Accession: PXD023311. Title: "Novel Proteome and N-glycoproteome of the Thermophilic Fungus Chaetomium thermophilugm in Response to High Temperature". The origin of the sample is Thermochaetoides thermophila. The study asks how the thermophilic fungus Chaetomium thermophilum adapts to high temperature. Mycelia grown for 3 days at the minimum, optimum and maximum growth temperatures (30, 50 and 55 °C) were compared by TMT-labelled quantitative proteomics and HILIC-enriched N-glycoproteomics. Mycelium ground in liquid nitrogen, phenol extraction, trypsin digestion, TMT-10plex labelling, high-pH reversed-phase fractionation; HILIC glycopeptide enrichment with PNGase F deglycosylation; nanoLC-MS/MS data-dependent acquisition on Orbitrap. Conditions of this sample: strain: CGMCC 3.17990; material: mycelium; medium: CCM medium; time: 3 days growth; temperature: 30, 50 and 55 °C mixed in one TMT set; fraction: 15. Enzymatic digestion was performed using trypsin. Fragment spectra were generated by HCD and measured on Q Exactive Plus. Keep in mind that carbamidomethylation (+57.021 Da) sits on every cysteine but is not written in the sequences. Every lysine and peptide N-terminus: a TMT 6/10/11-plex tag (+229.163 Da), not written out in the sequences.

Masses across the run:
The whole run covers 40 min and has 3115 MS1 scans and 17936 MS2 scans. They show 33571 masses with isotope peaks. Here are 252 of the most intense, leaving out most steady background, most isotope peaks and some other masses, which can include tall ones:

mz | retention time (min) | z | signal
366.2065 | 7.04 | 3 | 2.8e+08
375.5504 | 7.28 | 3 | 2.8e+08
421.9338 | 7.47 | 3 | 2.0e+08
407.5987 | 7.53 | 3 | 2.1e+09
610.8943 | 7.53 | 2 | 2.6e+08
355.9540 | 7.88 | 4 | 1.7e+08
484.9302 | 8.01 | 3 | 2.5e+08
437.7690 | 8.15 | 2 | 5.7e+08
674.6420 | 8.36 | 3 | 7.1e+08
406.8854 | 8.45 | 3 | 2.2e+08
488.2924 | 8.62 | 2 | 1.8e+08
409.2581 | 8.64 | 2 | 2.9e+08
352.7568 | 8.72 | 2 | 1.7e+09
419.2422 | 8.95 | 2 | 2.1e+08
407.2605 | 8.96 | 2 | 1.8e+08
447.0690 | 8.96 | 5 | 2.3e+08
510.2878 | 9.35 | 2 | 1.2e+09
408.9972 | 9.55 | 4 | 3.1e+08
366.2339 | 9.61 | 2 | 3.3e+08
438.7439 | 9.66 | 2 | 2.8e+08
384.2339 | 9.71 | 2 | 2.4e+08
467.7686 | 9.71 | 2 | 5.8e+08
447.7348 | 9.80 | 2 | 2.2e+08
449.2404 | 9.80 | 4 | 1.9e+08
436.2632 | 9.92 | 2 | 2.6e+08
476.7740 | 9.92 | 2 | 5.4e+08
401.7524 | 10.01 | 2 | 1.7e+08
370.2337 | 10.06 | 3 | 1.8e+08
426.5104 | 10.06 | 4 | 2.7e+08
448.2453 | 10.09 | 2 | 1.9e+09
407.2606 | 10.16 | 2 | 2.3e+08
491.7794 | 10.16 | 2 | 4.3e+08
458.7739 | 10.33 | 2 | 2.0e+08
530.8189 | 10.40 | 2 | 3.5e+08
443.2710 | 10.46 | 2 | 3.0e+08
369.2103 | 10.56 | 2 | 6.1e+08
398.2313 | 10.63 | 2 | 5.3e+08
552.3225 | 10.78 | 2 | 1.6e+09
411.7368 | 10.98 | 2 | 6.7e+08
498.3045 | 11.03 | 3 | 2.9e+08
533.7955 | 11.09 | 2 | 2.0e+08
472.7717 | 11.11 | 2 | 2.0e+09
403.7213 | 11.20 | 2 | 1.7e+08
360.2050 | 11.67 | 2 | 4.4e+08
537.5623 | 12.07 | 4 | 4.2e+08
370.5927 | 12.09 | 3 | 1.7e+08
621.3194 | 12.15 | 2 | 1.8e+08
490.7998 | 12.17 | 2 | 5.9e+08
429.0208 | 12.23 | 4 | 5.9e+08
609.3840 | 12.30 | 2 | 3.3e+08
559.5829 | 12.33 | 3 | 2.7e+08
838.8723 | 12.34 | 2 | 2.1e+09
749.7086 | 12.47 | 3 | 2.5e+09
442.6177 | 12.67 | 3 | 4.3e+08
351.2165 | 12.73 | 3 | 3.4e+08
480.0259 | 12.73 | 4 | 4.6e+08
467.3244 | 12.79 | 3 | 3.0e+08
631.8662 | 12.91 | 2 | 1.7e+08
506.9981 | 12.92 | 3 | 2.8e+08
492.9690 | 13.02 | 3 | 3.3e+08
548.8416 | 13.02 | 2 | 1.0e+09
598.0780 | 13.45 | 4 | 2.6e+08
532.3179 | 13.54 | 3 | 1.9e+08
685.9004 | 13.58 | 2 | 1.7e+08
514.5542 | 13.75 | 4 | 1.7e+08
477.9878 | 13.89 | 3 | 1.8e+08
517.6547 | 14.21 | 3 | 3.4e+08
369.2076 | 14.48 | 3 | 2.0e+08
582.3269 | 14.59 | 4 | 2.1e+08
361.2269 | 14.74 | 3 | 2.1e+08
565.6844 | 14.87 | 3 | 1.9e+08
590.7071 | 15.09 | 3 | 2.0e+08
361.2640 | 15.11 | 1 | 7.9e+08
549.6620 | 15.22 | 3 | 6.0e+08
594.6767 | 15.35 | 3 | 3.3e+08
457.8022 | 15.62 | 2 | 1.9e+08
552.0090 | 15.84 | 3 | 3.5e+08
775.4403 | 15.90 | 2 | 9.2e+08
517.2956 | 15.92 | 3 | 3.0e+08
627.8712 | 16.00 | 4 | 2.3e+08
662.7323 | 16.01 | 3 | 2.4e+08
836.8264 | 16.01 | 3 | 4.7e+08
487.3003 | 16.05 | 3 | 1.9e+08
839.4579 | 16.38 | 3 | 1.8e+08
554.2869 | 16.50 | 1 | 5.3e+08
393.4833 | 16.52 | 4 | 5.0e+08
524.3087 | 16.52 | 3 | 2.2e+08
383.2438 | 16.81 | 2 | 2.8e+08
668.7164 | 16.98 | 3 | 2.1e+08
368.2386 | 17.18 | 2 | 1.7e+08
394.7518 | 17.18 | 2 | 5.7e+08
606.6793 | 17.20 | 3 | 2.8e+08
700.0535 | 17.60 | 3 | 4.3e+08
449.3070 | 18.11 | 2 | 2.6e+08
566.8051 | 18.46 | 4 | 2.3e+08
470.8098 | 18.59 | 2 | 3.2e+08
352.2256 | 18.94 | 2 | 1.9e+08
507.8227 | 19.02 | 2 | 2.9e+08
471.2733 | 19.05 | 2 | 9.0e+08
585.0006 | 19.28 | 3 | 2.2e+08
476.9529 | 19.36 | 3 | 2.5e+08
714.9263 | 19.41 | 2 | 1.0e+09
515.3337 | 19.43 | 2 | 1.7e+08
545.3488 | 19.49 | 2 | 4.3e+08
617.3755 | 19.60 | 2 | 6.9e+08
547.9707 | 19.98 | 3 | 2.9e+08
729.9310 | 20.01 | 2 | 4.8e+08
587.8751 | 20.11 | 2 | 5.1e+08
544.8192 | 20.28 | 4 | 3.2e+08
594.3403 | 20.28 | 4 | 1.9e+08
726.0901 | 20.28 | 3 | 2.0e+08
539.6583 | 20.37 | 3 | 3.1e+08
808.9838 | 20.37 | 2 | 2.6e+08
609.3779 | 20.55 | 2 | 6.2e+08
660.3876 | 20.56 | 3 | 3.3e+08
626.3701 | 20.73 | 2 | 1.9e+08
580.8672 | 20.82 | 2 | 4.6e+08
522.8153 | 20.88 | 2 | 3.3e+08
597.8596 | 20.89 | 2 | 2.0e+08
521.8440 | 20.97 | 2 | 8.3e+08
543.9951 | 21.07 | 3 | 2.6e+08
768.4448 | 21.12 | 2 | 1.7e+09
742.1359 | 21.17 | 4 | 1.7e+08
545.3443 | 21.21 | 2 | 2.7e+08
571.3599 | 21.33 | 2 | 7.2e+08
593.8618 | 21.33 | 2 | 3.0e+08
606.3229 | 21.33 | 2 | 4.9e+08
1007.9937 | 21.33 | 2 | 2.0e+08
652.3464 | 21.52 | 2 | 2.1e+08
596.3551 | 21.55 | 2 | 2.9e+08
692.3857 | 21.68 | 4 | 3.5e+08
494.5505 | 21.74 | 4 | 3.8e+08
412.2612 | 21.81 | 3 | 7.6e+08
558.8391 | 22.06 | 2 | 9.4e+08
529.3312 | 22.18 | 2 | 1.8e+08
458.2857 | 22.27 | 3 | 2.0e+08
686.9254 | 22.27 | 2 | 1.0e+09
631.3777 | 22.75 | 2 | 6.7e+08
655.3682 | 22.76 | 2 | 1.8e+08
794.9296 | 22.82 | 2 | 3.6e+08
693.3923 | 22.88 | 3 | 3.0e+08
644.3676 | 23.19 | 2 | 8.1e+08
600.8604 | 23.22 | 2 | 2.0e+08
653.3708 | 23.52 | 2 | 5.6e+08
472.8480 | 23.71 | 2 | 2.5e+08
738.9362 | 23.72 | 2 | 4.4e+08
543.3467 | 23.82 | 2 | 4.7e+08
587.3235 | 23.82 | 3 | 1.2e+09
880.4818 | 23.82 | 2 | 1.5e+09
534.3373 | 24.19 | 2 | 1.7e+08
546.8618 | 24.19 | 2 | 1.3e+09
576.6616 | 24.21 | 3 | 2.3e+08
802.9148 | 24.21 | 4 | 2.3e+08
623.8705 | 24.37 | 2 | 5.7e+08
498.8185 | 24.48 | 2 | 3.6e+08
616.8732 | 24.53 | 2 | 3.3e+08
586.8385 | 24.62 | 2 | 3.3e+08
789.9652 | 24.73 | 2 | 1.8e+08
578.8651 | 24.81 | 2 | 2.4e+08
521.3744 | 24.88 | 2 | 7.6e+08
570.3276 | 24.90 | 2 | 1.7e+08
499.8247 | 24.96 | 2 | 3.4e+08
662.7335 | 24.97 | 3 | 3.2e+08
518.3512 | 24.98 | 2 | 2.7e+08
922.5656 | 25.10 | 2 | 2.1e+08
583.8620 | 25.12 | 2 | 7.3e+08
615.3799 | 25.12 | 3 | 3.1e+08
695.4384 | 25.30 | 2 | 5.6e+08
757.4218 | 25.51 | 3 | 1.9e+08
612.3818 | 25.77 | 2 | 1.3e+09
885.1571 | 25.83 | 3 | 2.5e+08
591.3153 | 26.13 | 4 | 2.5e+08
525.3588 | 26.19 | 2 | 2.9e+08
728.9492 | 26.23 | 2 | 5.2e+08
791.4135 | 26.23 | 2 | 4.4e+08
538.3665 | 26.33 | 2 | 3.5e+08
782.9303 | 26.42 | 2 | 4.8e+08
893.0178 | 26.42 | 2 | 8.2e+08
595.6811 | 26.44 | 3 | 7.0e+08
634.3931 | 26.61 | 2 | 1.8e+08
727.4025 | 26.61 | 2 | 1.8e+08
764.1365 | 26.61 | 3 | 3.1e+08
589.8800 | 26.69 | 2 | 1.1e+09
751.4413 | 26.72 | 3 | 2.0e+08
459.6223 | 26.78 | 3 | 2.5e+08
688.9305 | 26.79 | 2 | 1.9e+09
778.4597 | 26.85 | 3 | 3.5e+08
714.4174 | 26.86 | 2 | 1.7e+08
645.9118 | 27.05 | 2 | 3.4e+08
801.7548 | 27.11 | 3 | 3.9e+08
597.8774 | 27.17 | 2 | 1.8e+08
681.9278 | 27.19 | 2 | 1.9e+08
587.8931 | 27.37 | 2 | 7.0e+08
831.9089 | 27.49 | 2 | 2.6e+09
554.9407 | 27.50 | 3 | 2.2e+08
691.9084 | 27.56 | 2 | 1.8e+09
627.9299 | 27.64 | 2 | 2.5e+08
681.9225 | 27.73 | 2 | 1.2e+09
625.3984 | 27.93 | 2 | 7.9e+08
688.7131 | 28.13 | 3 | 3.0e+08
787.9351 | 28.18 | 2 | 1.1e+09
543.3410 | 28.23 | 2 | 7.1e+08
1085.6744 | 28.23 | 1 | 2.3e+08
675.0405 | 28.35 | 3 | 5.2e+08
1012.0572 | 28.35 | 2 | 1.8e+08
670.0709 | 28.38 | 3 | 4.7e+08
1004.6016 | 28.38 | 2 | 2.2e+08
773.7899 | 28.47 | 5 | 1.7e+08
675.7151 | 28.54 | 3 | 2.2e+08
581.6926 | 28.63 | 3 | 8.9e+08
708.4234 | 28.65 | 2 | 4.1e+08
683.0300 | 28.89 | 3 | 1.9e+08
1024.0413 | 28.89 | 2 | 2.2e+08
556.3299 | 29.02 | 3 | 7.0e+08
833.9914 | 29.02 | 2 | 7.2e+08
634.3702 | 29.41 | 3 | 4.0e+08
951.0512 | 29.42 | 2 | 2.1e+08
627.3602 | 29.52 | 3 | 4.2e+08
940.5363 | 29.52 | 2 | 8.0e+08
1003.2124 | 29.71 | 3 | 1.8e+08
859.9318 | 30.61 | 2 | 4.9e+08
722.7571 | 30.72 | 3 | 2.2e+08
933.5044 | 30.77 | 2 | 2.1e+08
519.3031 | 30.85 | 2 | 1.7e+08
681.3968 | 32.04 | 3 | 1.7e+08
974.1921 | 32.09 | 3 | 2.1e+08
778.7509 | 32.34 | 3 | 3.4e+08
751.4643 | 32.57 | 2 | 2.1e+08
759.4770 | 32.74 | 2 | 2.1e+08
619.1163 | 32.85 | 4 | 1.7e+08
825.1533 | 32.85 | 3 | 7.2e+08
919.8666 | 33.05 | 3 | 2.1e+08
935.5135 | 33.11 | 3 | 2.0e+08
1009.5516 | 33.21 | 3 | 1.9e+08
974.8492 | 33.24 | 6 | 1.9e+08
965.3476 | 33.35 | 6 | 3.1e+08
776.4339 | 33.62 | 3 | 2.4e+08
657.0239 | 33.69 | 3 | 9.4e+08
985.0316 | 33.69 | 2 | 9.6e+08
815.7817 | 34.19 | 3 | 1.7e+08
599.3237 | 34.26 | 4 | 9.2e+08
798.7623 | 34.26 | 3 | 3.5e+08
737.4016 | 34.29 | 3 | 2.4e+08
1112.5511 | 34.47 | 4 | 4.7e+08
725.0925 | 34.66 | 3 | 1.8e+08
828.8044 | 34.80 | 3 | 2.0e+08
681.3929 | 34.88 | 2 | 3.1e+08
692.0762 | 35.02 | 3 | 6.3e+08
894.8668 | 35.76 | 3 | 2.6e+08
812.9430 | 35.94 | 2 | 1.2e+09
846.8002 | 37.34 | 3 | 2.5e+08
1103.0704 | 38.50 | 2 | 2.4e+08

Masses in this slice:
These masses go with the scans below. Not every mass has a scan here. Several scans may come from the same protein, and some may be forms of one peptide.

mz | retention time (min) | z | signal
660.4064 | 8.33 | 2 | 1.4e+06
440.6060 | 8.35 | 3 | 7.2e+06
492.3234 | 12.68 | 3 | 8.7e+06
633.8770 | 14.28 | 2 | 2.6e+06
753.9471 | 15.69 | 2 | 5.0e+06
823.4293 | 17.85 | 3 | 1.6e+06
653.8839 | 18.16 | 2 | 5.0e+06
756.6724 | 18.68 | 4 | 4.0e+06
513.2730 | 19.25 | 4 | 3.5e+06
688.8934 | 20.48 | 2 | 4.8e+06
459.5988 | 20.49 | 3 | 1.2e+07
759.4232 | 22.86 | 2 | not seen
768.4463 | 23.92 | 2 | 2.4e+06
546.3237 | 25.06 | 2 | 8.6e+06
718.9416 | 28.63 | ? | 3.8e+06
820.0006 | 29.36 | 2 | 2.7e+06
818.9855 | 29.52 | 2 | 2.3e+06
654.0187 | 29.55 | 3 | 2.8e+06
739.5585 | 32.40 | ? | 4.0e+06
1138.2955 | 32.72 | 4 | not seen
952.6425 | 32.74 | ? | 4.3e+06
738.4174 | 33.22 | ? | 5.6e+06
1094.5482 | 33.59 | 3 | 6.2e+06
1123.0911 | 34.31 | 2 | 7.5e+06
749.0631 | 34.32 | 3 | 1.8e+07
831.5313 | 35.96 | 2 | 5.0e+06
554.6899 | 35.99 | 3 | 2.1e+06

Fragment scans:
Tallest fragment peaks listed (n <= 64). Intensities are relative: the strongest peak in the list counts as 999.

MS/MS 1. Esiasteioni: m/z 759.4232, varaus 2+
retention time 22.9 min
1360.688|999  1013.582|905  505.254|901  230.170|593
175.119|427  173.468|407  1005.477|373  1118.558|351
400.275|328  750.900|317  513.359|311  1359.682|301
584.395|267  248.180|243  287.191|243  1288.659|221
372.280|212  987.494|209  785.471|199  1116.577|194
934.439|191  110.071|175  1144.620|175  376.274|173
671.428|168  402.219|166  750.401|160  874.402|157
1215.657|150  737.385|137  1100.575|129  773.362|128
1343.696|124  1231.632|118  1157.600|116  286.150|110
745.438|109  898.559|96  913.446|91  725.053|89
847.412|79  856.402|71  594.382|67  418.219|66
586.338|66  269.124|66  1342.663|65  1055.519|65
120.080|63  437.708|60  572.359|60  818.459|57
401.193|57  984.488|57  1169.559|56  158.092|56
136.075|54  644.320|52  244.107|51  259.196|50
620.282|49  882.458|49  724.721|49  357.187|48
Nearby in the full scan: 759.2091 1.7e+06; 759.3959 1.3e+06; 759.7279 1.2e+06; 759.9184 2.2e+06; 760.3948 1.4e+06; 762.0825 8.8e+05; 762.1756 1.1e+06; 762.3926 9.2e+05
Match: GILASNLDMAQR - very likely
Annotated peaks: 158.092 = y1-NH3, 175.119 = y1, 230.170 = cleaved tag, 259.196 = a1, 286.150 = y2-NH3, 287.191 = b1, 357.187 = y3-NH3, 372.280 = a2, 400.275 = b2, 505.254 = y4, 513.359 = b3, 584.395 = b4, 620.282 = y5, 671.428 = b5, 750.900 = p-NH3++, 785.471 = b6, 847.412 = y7, 898.559 = b7, 934.439 = y8, 1005.477 = y9, 1013.582 = b8, 1118.558 = y10, 1144.620 = b9, 1215.657 = b10

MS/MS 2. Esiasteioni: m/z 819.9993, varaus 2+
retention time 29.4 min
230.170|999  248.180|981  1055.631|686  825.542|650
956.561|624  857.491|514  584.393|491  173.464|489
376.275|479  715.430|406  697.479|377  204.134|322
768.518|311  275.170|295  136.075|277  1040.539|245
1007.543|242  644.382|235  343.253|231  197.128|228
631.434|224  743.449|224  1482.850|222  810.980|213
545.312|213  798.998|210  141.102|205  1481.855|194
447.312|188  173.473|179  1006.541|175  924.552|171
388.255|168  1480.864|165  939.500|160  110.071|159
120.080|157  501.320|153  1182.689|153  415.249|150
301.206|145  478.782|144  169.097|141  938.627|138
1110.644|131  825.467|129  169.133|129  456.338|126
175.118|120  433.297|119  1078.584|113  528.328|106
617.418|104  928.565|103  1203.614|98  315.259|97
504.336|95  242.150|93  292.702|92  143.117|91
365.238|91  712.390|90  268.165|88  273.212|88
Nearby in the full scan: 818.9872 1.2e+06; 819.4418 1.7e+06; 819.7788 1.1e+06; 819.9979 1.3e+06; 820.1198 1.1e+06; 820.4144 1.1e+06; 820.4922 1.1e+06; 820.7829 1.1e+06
Match: ANLSYLDALAK picked at isotope +2 - toss-up / ILLQARQAAQAAR - long shot
More than one peptide fits the precursor and some of the fragments.
Annotated peaks for the first candidate: 136.075 = imm Y, 230.170 = cleaved tag, 273.212 = a1, 301.206 = b1, 376.275 = y1, 415.249 = b2, 447.312 = y2, 528.328 = b3, 631.434 = y4, 1006.541 = b7, 1007.543 = b7 13C

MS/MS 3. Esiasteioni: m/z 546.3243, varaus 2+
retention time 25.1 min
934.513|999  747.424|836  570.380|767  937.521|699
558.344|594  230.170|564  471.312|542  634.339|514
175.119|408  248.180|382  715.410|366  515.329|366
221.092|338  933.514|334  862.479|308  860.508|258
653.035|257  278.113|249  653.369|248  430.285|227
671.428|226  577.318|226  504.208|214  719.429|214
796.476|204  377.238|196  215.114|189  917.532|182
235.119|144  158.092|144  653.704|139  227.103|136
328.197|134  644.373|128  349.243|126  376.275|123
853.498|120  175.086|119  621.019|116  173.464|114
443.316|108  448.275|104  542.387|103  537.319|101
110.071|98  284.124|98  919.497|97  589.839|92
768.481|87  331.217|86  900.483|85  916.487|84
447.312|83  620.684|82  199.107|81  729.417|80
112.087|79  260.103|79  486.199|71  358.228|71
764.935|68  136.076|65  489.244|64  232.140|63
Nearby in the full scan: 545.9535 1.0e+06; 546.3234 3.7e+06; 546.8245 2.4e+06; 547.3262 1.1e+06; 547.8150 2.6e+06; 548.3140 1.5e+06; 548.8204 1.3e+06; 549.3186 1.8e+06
Match: FAEGLLGR - near certain
Annotated peaks: 112.087 = imm R-NH3, 158.092 = y1-NH3, 175.119 = y1, 215.114 = y2-NH3, 230.170 = cleaved tag, 232.140 = y2, 328.197 = y3-NH3, 349.243 = a1, 377.238 = b1, 448.275 = b2, 515.329 = y5, 537.319 = p-H2O++, 577.318 = b3, 634.339 = b4, 644.373 = y6, 715.410 = y7, 719.429 = a5, 729.417 = b5-H2O, 747.424 = b5, 860.508 = b6, 917.532 = b7

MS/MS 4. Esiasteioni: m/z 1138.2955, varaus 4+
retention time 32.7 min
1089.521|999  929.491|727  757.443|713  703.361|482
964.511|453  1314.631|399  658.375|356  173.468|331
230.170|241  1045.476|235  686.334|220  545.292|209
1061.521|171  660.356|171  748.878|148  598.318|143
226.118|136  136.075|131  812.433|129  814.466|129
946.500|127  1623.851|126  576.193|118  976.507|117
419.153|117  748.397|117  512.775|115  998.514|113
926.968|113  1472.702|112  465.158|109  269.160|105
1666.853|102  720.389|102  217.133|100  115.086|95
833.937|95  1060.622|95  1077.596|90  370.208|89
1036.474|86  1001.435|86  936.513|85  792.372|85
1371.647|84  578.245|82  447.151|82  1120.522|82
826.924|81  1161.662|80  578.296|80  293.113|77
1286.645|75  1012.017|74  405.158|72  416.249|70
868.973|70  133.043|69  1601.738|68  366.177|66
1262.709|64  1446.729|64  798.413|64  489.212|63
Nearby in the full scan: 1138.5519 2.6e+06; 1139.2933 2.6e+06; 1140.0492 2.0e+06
Match: not identified

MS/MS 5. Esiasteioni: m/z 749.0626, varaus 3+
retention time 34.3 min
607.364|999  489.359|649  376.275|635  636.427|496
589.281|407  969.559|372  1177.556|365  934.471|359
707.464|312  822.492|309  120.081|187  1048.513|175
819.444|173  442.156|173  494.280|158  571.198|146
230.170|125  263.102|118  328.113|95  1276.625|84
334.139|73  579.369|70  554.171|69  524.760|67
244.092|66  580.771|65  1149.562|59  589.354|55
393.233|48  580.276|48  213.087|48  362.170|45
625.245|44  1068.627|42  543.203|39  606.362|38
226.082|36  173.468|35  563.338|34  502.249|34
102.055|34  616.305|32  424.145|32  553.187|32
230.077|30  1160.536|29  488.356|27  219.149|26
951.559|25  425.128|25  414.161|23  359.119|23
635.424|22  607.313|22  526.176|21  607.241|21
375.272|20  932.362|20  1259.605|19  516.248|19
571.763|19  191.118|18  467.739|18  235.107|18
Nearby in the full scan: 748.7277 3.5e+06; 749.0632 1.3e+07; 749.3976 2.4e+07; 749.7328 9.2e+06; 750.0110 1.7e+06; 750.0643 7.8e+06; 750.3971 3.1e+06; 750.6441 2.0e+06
Match: YTLPDDNEVFDAFLK - near certain
Annotated peaks: 102.055 = imm E, 120.081 = imm F, 213.087 = internal-PD, 226.082 = internal-NE-H2O, 230.077 = internal-DN, 230.170 = cleaved tag, 235.107 = internal-FD-CO, 244.092 = internal-NE, 263.102 = internal-FD, 328.113 = internal-PDD, 334.139 = internal-FDA, 359.119 = internal-DNE, 362.170 = internal-VFD, 376.275 = y1, 393.233 = b1, 442.156 = internal-PDDN, 489.359 = y2, 494.280 = b2, 571.198 = internal-PDDNE, 579.369 = a3, 589.354 = b3-H2O, 607.364 = b3, 636.427 = y3, 707.464 = y4, 819.444 = b5, 822.492 = y5, 934.471 = b6, 969.559 = y6, 1048.513 = b7, 1068.627 = y7, 1149.562 = a8, 1160.536 = b8-NH3, 1177.556 = b8, 1259.605 = b9-NH3, 1276.625 = b9

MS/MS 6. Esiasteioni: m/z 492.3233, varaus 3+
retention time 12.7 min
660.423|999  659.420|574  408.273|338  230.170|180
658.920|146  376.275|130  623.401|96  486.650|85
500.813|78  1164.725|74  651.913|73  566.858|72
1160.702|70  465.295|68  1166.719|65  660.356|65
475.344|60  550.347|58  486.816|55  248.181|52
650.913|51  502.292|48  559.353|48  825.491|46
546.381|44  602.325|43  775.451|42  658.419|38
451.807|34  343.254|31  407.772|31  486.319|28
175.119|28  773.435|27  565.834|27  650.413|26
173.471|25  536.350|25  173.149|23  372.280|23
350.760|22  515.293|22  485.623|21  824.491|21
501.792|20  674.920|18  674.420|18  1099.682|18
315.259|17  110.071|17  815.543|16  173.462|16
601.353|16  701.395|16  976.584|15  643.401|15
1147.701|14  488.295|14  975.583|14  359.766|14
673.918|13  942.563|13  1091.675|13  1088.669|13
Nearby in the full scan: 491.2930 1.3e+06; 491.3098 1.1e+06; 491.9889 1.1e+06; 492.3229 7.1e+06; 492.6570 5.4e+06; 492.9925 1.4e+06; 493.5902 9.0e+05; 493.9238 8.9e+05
Match: LKDNAVK - near certain
Annotated peaks: 230.170 = cleaved tag, 315.259 = a1, 343.254 = b1, 350.760 = b2++, 376.275 = y1, 408.273 = b3++, 465.295 = b4++, 475.344 = y2, 486.319 = p-H2O+++, 486.650 = p-NH3+++, 500.813 = b5++, 546.381 = y3, 550.347 = b6++, 566.858 = y6++, 643.401 = y4-NH3, 660.423 = y4, 775.451 = y5, 815.543 = b3, 1099.682 = b6

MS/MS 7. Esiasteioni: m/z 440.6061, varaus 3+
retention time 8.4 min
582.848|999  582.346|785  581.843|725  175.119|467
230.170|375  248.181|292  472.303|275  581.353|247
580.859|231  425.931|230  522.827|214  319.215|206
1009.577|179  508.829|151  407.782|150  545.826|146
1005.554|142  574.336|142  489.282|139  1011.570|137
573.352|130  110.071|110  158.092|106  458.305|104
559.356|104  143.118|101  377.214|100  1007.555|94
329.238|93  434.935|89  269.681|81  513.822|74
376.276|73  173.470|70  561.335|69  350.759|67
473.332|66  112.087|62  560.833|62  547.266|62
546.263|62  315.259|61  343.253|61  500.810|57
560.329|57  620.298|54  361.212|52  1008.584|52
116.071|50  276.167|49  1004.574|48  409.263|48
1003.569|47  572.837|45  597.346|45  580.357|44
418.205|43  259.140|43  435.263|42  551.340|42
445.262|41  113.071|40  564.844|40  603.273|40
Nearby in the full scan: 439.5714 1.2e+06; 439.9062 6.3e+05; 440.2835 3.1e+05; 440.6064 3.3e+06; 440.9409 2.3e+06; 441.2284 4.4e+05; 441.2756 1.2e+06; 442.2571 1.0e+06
Match: IKNETTR - near certain
Annotated peaks: 112.087 = imm R-NH3, 158.092 = y1-NH3, 175.119 = y1, 230.170 = cleaved tag, 259.140 = y2-NH3, 276.167 = y2, 315.259 = a1, 343.253 = b1, 350.759 = b2++, 377.214 = y3, 407.782 = b3++, 434.935 = p-NH3+++, 472.303 = b4++, 489.282 = y6++, 513.822 = b5-H2O++, 522.827 = b5++, 573.352 = b6++, 603.273 = y5-NH3, 620.298 = y5

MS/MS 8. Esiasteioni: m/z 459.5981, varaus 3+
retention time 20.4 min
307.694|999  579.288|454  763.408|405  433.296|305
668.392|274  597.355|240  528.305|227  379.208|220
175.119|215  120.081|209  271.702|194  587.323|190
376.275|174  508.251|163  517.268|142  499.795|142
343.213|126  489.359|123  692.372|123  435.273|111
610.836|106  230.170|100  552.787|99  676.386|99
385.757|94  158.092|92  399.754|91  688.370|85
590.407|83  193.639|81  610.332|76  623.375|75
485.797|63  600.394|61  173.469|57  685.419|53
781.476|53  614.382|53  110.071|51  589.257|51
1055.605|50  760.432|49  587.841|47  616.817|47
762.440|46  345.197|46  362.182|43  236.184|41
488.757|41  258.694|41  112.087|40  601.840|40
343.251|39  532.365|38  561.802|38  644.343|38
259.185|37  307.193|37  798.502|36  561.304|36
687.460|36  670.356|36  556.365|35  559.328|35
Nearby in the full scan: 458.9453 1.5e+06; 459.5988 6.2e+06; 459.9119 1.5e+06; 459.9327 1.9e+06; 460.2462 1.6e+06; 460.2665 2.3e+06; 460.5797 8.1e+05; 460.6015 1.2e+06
Match: RLDAIAEGFR - near certain
Annotated peaks: 112.087 = imm R-NH3, 120.081 = imm F, 158.092 = y1-NH3, 175.119 = y1, 193.639 = b1++, 230.170 = cleaved tag, 307.694 = b3++, 343.213 = b4++, 362.182 = y3-NH3, 379.208 = y3, 399.754 = b5++, 435.273 = b6++, 499.795 = b7++, 508.251 = y4, 528.305 = b8++, 579.288 = y5, 597.355 = b3-NH3, 601.840 = b9++, 614.382 = b3, 668.392 = b4-NH3, 685.419 = b4, 692.372 = y6, 763.408 = y7, 781.476 = b5-NH3, 798.502 = b5, 1055.605 = b8

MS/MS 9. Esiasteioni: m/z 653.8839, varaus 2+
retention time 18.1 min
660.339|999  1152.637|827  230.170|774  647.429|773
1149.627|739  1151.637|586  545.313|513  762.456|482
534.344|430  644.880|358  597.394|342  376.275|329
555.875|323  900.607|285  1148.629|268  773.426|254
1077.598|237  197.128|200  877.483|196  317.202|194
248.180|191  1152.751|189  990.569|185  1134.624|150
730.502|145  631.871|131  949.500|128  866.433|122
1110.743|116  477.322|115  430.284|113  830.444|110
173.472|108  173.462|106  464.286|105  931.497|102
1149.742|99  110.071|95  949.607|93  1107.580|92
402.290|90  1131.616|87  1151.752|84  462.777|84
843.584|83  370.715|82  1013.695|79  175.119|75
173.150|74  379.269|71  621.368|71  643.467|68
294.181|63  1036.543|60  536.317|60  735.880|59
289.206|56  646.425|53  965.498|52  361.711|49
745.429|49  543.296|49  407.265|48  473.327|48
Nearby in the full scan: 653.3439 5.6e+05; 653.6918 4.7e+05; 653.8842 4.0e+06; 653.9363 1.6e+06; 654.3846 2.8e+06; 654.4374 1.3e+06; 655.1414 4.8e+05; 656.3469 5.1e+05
Match: SLDDIGTK - near certain
Annotated peaks: 230.170 = cleaved tag, 289.206 = a1, 317.202 = b1, 376.275 = y1, 402.290 = a2, 430.284 = b2, 477.322 = y2, 534.344 = y3, 545.313 = b3, 644.880 = p-H2O++, 647.429 = y4, 660.339 = b4, 745.429 = y5-NH3, 762.456 = y5, 773.426 = b5, 830.444 = b6, 877.483 = y6, 931.497 = b7, 990.569 = y7

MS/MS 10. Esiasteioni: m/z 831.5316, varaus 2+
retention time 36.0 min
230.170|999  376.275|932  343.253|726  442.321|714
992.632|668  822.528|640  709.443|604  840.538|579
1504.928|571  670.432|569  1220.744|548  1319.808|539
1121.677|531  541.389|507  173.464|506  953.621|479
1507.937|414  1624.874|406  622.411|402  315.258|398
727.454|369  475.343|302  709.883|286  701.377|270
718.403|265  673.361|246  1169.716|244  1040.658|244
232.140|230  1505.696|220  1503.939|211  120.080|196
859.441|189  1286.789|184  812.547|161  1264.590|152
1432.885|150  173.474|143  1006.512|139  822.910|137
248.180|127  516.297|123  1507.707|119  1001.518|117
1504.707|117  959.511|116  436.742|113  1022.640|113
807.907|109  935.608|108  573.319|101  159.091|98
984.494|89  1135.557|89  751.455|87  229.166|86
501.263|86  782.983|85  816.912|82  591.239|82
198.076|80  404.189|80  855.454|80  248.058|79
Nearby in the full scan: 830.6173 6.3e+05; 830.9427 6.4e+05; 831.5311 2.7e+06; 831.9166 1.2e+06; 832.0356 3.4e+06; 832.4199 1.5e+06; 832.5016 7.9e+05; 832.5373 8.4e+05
Match: IVVEGLLSFVK - near certain
Annotated peaks: 120.080 = imm F, 230.170 = cleaved tag, 315.258 = a1, 343.253 = b1, 376.275 = y1, 442.321 = b2, 475.343 = y2, 541.389 = b3, 622.411 = y3, 670.432 = b4, 709.443 = y4, 727.454 = b5, 812.547 = a6, 822.528 = y5, 840.538 = b6, 935.608 = y6, 953.621 = b7, 992.632 = y7, 1022.640 = b8-H2O, 1040.658 = b8, 1121.677 = y8, 1169.716 = b9-H2O, 1220.744 = y9, 1286.789 = b10, 1319.808 = y10

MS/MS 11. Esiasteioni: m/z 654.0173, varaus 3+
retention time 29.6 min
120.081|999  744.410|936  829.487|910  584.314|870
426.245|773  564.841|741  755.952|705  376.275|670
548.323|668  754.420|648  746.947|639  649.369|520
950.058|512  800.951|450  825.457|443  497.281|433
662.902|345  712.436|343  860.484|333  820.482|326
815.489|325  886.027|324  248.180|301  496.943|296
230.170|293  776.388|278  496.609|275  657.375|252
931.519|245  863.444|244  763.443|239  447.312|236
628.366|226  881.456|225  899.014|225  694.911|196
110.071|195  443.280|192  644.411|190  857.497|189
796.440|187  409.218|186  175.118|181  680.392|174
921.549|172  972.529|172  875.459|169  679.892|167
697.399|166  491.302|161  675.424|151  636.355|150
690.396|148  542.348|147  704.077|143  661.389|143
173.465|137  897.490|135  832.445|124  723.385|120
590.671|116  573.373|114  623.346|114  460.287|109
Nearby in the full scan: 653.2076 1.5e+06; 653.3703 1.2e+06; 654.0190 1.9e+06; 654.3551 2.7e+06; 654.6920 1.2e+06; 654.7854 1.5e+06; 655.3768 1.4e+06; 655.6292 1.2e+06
Match: AYTASASFASEAITAIR picked at isotope +1 - very likely
Annotated peaks: 120.081 = imm F, 175.118 = y1, 230.170 = cleaved tag, 460.287 = y4, 573.373 = y5, 636.355 = b4, 644.411 = y6, 723.385 = b5, 860.484 = y8, 863.444 = b7-H2O, 881.456 = b7, 931.519 = y9

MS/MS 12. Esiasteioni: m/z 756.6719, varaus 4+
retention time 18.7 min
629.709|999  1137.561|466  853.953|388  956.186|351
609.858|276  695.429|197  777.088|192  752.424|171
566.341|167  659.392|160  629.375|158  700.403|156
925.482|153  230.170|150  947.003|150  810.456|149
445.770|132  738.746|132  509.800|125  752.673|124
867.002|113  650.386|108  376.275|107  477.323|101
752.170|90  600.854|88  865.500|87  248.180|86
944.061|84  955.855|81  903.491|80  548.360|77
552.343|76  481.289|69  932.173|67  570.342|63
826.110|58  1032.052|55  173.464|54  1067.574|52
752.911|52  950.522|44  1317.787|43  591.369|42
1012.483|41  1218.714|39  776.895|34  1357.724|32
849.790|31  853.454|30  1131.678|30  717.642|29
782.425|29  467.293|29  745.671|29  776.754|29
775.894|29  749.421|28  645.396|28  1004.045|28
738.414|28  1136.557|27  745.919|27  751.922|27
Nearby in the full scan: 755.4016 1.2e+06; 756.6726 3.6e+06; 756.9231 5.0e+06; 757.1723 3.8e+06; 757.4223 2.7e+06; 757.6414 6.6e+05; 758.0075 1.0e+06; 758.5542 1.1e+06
Match: SKSEAGISVPKDPDDDFATK - near certain
Annotated peaks: 230.170 = cleaved tag, 376.275 = y1, 445.770 = b4++, 477.323 = y2, 481.289 = b5++, 509.800 = b6++, 548.360 = y3, 566.341 = b7++, 570.342 = internal-PKD, 591.369 = b11+++, 600.854 = b8-H2O++, 609.858 = b8++, 629.709 = b12+++, 650.386 = b9-H2O++, 659.392 = b9++, 695.429 = y4, 700.403 = b14+++, 738.746 = b15+++, 752.170 = p-H2O++++, 752.424 = p-H2O++++ 13C, 752.673 = p-H2O++++ 13C2, 777.088 = b16+++, 782.425 = internal-PKDPD, 810.456 = y5, 826.110 = b17+++, 849.790 = b18+++, 853.953 = y11++, 903.491 = y12++, 925.482 = y6, 944.061 = b12++, 947.003 = y13++, 1032.052 = y15++, 1067.574 = y16++, 1131.678 = b7, 1137.561 = y8, 1218.714 = b8, 1317.787 = b9

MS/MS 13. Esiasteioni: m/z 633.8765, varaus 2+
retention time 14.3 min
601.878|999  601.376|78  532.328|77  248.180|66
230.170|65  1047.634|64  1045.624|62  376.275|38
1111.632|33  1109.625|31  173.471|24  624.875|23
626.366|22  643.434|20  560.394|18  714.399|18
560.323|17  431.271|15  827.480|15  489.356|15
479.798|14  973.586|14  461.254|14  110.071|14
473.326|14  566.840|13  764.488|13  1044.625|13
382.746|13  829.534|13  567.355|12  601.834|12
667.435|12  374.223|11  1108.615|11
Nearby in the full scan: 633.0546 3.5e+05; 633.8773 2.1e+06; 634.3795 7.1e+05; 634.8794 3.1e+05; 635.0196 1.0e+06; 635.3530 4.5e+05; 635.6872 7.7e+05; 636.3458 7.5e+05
Match: GSSVM(+15.99)ALK - very likely
Annotated peaks: 230.170 = cleaved tag, 374.223 = b2, 376.275 = y1, 461.254 = b3, 489.356 = y2, 532.328 = a4, 560.323 = b4, 560.394 = y3, 601.878 = p-CH4SO++, 624.875 = p-H2O++, 643.434 = y4-CH4SO, 714.399 = b6-CH4SO, 827.480 = b7-CH4SO, 829.534 = y6-CH4SO

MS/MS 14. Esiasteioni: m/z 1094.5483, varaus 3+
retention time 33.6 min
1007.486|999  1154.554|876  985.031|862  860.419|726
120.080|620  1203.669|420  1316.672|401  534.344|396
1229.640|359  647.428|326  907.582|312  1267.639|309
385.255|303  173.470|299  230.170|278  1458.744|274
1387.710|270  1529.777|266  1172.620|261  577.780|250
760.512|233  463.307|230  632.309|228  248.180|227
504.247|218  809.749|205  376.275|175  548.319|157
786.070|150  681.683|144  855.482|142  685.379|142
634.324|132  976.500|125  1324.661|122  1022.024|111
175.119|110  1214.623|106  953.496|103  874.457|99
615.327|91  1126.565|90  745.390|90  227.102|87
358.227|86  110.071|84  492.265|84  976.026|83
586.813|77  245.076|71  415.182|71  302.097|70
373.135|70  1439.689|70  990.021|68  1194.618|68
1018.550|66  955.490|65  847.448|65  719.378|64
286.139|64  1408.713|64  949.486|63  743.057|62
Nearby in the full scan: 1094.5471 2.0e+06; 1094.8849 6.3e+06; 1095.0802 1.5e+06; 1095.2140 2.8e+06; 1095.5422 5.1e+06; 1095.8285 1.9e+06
Match: GTEDLDFFIGDEAIAAASGPGYGLHYPIR - near certain
Annotated peaks: 110.071 = imm H, 120.080 = imm F, 175.119 = y1, 230.170 = cleaved tag, 245.076 = internal-ED, 286.139 = internal-IGD, 302.097 = internal-GDE, 373.135 = internal-GDEA, 385.255 = y3, 415.182 = internal-IGDE, 548.319 = y4, 586.813 = y10++, 615.327 = y11++, 632.309 = b4, 685.379 = y5, 745.390 = b5, 855.482 = y7, 860.419 = b6, 1007.486 = b7, 1018.550 = y8, 1126.565 = a8, 1154.554 = b8, 1172.620 = y10, 1229.640 = y11, 1267.639 = b9, 1316.672 = y12, 1324.661 = b10, 1387.710 = y13, 1439.689 = b11, 1458.744 = y14, 1529.777 = y15

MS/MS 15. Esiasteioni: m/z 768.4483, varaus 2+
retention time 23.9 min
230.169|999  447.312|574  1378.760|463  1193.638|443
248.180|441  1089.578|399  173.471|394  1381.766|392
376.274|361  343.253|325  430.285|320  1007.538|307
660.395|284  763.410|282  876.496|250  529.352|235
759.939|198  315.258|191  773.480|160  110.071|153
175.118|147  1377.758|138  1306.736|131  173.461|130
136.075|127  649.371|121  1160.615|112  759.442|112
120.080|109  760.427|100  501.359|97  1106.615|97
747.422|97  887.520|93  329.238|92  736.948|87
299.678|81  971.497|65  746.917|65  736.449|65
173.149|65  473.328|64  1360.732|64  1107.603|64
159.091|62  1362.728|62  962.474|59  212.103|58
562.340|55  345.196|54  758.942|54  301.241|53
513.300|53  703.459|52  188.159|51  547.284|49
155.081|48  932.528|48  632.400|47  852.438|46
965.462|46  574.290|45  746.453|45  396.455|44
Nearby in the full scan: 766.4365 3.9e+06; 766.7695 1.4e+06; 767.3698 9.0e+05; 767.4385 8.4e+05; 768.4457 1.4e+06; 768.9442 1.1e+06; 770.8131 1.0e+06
Match: ISVMLNSDAK - near certain
Annotated peaks: 230.169 = cleaved tag, 315.258 = a1, 343.253 = b1, 376.274 = y1, 430.285 = b2, 447.312 = y2, 501.359 = a3, 529.352 = b3, 562.340 = y3, 632.400 = a4, 649.371 = y4, 660.395 = b4, 759.442 = p-H2O++, 759.939 = p-NH3++, 763.410 = y5, 773.480 = b5, 876.496 = y6, 887.520 = b6, 1007.538 = y7, 1089.578 = b8, 1106.615 = y8, 1160.615 = b9, 1193.638 = y9

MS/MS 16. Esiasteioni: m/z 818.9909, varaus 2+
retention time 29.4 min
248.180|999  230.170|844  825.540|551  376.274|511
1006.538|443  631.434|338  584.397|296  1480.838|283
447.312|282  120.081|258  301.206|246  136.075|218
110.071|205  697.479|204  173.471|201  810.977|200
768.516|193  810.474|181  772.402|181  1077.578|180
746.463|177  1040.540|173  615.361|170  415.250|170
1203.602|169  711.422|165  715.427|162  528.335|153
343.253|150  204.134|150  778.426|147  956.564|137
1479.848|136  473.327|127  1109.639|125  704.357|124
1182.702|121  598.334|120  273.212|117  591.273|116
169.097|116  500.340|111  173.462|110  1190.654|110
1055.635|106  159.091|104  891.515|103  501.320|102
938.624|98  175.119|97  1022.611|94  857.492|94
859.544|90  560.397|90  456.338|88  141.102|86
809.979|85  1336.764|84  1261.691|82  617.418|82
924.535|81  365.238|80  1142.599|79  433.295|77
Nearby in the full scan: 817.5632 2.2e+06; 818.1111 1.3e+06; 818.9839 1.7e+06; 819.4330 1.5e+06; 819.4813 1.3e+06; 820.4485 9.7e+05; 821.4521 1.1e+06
Match: ANLSYLDALAK - very likely
Annotated peaks: 136.075 = imm Y, 230.170 = cleaved tag, 273.212 = a1, 301.206 = b1, 376.274 = y1, 415.250 = b2, 447.312 = y2, 500.340 = a3, 528.335 = b3, 560.397 = y3, 598.334 = b4-NH3, 615.361 = b4, 631.434 = y4, 746.463 = y5, 778.426 = b5, 809.979 = p-H2O++, 810.474 = p-NH3++, 810.977 = p-NH3++ 13C, 859.544 = y6, 891.515 = b6, 1006.538 = b7, 1022.611 = y7, 1077.578 = b8, 1109.639 = y8, 1190.654 = b9, 1261.691 = b10, 1336.764 = y10

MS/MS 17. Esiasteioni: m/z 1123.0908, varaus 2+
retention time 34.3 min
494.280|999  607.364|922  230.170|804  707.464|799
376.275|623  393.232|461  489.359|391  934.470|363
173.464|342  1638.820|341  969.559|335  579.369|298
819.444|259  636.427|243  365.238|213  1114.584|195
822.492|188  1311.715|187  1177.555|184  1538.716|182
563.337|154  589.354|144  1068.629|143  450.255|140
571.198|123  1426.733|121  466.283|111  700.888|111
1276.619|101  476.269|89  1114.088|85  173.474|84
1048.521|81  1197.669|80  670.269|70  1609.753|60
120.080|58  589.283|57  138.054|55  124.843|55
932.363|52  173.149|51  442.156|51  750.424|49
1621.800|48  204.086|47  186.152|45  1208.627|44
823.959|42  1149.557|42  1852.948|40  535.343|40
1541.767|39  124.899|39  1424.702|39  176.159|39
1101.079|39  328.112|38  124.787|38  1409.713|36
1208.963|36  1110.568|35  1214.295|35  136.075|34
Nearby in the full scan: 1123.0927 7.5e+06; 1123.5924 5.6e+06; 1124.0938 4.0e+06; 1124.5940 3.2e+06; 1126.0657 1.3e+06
The same neutral mass as scan 5, at another charge and at about the same time. Recurring here: scan 5's b9, y1, y2, y3, y4, y5, y6 and y7.
Match: YTLPDDNEVFDAFLK - near certain
Annotated peaks: 120.080 = imm F, 136.075 = imm Y, 230.170 = cleaved tag, 328.112 = internal-PDD, 365.238 = a1, 376.275 = y1, 393.232 = b1, 442.156 = internal-PDDN, 466.283 = a2, 476.269 = b2-H2O, 489.359 = y2, 494.280 = b2, 571.198 = internal-PDDNE, 579.369 = a3, 589.354 = b3-H2O, 607.364 = b3, 636.427 = y3, 670.269 = internal-PDDNEV, 707.464 = y4, 819.444 = b5, 822.492 = y5, 934.470 = b6, 969.559 = y6, 1048.521 = b7, 1068.629 = y7, 1114.088 = p-H2O++, 1114.584 = p-NH3++, 1149.557 = a8, 1177.555 = b8, 1197.669 = y8, 1276.619 = b9, 1311.715 = y9, 1409.713 = y10-NH3, 1426.733 = y10, 1538.716 = b11, 1541.767 = y11, 1609.753 = b12, 1621.800 = y12-NH3, 1638.820 = y12, 1852.948 = y14

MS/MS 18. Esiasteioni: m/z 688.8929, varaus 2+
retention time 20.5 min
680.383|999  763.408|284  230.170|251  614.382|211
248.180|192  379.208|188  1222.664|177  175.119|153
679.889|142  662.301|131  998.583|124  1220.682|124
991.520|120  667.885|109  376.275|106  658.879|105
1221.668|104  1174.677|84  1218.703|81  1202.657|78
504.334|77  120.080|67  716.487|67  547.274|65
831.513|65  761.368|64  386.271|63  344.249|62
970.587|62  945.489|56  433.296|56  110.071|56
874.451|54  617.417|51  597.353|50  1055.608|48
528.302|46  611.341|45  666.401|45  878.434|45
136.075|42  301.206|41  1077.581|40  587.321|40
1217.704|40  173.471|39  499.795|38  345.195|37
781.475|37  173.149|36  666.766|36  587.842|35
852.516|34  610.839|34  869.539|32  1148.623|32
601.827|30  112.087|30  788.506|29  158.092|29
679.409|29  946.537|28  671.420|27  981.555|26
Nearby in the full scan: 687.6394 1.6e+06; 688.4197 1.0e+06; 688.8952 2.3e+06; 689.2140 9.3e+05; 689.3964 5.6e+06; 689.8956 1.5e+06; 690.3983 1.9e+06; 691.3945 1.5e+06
The same neutral mass as scan 8, at another charge and at about the same time. Recurring here: that scan's b3, b7++, b8, b8++, y1, y3 and y7.
Match: RLDAIAEGFR - near certain
Annotated peaks: 112.087 = imm R-NH3, 120.080 = imm F, 158.092 = y1-NH3, 175.119 = y1, 230.170 = cleaved tag, 379.208 = y3, 386.271 = b1, 499.795 = b7++, 528.302 = b8++, 597.353 = b3-NH3, 614.382 = b3, 679.889 = p-H2O++, 680.383 = p-NH3++, 763.408 = y7, 781.475 = b5-NH3, 852.516 = b6-NH3, 869.539 = b6, 878.434 = y8, 970.587 = a7, 981.555 = b7-NH3, 991.520 = y9, 998.583 = b7, 1055.608 = b8

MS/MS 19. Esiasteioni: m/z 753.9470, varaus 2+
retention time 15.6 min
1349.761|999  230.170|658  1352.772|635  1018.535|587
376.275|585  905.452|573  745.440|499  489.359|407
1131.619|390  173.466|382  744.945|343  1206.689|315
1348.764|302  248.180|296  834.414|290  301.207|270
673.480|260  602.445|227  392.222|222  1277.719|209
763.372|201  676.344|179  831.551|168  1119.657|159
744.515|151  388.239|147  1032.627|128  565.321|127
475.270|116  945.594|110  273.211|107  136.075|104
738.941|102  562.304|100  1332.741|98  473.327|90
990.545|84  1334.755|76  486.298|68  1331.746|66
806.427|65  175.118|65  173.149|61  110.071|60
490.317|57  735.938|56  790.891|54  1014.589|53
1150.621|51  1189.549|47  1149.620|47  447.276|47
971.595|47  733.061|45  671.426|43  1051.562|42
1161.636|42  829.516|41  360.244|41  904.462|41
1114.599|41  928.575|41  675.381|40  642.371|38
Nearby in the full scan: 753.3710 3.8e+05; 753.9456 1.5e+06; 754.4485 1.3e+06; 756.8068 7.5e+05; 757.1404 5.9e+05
Match: ASSSNSAAILK - near certain
Annotated peaks: 230.170 = cleaved tag, 273.211 = a1, 301.207 = b1, 360.244 = a2, 376.275 = y1, 388.239 = b2, 447.276 = a3, 475.270 = b3, 489.359 = y2, 562.304 = b4, 602.445 = y3, 673.480 = y4, 676.344 = b5, 744.515 = y5, 744.945 = p-H2O++, 745.440 = p-NH3++, 763.372 = b6, 831.551 = y6, 834.414 = b7, 905.452 = b8, 945.594 = y7, 990.545 = a9, 1018.535 = b9, 1032.627 = y8, 1114.599 = b10-NH3, 1119.657 = y9, 1131.619 = b10, 1206.689 = y10

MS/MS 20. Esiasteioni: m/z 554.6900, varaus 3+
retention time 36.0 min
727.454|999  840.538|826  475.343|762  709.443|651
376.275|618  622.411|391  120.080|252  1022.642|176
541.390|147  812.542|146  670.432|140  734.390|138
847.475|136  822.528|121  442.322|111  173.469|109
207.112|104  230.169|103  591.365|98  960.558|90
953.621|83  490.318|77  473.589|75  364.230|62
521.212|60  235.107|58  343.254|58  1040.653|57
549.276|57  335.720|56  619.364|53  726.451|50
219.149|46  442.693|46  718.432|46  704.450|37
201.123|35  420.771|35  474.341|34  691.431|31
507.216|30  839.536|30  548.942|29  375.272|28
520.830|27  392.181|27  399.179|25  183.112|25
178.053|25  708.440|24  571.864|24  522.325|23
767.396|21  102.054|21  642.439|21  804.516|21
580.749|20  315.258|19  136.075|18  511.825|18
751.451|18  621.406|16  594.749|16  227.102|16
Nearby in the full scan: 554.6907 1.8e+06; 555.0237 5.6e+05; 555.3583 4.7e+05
Same neutral mass as scan 10, in a different charge state and at about the same time. The peaks in common include scan 10's b6, b7, b8, y1, y2, y3, y4 and y5.
Match: IVVEGLLSFVK - near certain
Annotated peaks: 102.054 = imm E, 120.080 = imm F, 183.112 = internal-LS-H2O, 201.123 = internal-LS, 207.112 = internal-SF-CO, 230.169 = cleaved tag, 235.107 = internal-SF, 315.258 = a1, 343.254 = b1, 376.275 = y1, 442.322 = b2, 475.343 = y2, 541.390 = b3, 622.411 = y3, 642.439 = a4, 670.432 = b4, 691.431 = y4-H2O, 709.443 = y4, 727.454 = b5, 804.516 = y5-H2O, 812.542 = a6, 822.528 = y5, 840.538 = b6, 953.621 = b7, 1022.642 = b8-H2O, 1040.653 = b8

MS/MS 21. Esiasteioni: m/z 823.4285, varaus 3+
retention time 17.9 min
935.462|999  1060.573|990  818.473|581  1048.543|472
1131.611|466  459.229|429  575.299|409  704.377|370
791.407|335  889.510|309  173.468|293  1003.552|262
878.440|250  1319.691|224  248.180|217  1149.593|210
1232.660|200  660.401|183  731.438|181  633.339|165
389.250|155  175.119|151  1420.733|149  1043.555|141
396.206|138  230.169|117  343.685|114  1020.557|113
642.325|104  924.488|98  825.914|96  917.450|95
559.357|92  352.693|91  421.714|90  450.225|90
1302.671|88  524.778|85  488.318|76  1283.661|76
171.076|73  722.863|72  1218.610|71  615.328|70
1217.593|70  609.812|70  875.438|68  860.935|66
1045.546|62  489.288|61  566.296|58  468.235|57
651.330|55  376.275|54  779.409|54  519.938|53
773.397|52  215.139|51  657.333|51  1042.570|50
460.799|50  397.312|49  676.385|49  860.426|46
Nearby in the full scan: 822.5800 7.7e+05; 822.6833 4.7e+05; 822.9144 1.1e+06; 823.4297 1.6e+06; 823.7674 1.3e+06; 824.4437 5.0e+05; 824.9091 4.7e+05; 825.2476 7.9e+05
Match: TSAGSASSGLTSTAGNASATAVTLR - near certain
Annotated peaks: 175.119 = y1, 215.139 = internal-LT, 230.169 = cleaved tag, 389.250 = y3, 488.318 = y4, 489.288 = b3, 559.357 = y5, 615.328 = b5-H2O, 633.339 = b5, 660.401 = y6, 676.385 = a6, 704.377 = b6, 731.438 = y7, 773.397 = b7-H2O, 791.407 = b7, 818.473 = y8, 860.426 = b8-H2O, 878.440 = b8, 889.510 = y9, 917.450 = b9-H2O, 935.462 = b9, 1003.552 = y10, 1020.557 = a10, 1042.570 = y11-H2O, 1043.555 = y11-NH3, 1048.543 = b10, 1060.573 = y11, 1131.611 = y12, 1149.593 = b11, 1218.610 = b12-H2O, 1232.660 = y13, 1302.671 = y14-NH3, 1319.691 = y14, 1420.733 = y15

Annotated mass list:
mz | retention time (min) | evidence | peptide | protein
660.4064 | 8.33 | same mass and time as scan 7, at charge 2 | IKNETTR | Putative TATA binding protein interacting protein (G0S784)
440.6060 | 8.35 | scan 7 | IKNETTR | Putative TATA binding protein interacting protein (G0S784)
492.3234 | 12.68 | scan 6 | LKDNAVK | Putative TATA binding protein interacting protein (G0S784)
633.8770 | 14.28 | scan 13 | GSSVM(+15.99)ALK | Putative TATA binding protein interacting protein (G0S784)
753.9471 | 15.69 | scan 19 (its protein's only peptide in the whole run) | ASSSNSAAILK | Indole-diterpene biosynthesis protein PaxU (G0RYV3) (rests on one peptide)
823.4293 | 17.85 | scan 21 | TSAGSASSGLTSTAGNASATAVTLR | Putative TATA binding protein interacting protein (G0S784)
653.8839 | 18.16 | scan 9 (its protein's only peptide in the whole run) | SLDDIGTK | Swiss Army Knife RNA repair protein HAD domain-containing protein (G0SB46) (rests on one peptide)
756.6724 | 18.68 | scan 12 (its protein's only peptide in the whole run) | SKSEAGISVPKDPDDDFATK | Mating factor A secretion protein STE6-like protein (G0S617) (rests on one peptide)
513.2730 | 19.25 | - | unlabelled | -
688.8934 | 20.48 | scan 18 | RLDAIAEGFR | Putative TATA binding protein interacting protein (G0S784)
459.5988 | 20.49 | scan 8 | RLDAIAEGFR | Putative TATA binding protein interacting protein (G0S784)
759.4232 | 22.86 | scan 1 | GILASNLDMAQR | MOZ protein represents a chromatin-associated acetyltransferase (G0S6W1)
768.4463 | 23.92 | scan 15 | ISVMLNSDAK | MOZ protein represents a chromatin-associated acetyltransferase (G0S6W1)
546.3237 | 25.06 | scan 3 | FAEGLLGR | UDP-glucose-glycoprotein glucosyltransferase-like protein (G0SB58)
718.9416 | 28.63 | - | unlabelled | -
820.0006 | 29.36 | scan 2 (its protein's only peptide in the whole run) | ANLSYLDALAK picked at isotope +2 (only a guess) | Histone demethylase (H3-trimethyl-K4 specific)-like protein (G0S765), if the peptide is right (rests on one peptide)
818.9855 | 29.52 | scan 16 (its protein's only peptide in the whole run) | ANLSYLDALAK | Histone demethylase (H3-trimethyl-K4 specific)-like protein (G0S765) (rests on one peptide)
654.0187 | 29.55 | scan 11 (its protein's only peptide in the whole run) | AYTASASFASEAITAIR picked at isotope +1 | Mating factor A secretion protein STE6-like protein (G0S617) (rests on one peptide)
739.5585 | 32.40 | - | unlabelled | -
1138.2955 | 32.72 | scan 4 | unlabelled | -
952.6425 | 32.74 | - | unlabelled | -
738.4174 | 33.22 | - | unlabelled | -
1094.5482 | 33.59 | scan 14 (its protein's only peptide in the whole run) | GTEDLDFFIGDEAIAAASGPGYGLHYPIR | Actin-related protein 3 (G0RXX3) (rests on one peptide)
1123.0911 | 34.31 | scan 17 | YTLPDDNEVFDAFLK | Putative TATA binding protein interacting protein (G0S784)
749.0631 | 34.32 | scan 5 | YTLPDDNEVFDAFLK | Putative TATA binding protein interacting protein (G0S784)
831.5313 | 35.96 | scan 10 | IVVEGLLSFVK | UDP-glucose-glycoprotein glucosyltransferase-like protein (G0SB58)
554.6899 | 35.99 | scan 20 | IVVEGLLSFVK | UDP-glucose-glycoprotein glucosyltransferase-like protein (G0SB58)

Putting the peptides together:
- Scans 1 and 15: 2 peptides of MOZ protein represents a chromatin-associated acetyltransferase (CTHT_0027070, G0S6W1, Chaetomium thermophilum). These scans cover residues 258-269 and 364-373 of its 453 residues.
- Scans 3, 10 and 20: 2 peptides of UDP-glucose-glycoprotein glucosyltransferase-like protein (CTHT_0048990, G0SB58, Chaetomium thermophilum). These scans cover residues 482-492 and 1174-1181 of its 1509 residues.
- Scans 5, 6, 7, 8, 13, 17, 18 and 21: 6 peptides of Putative TATA binding protein interacting protein (CTHT_0027780, G0S784, Chaetomium thermophilum). These scans cover residues 586-610, 742-748, 793-800, 1103-1117, 1254-1263 and 1270-1276 of its 1353 residues.
- Scans 11 and 12: 2 peptides of Mating factor A secretion protein STE6-like protein (CTHT_0025690, G0S617, Chaetomium thermophilum). These scans cover residues 716-735 and 962-978 of its 1351 residues.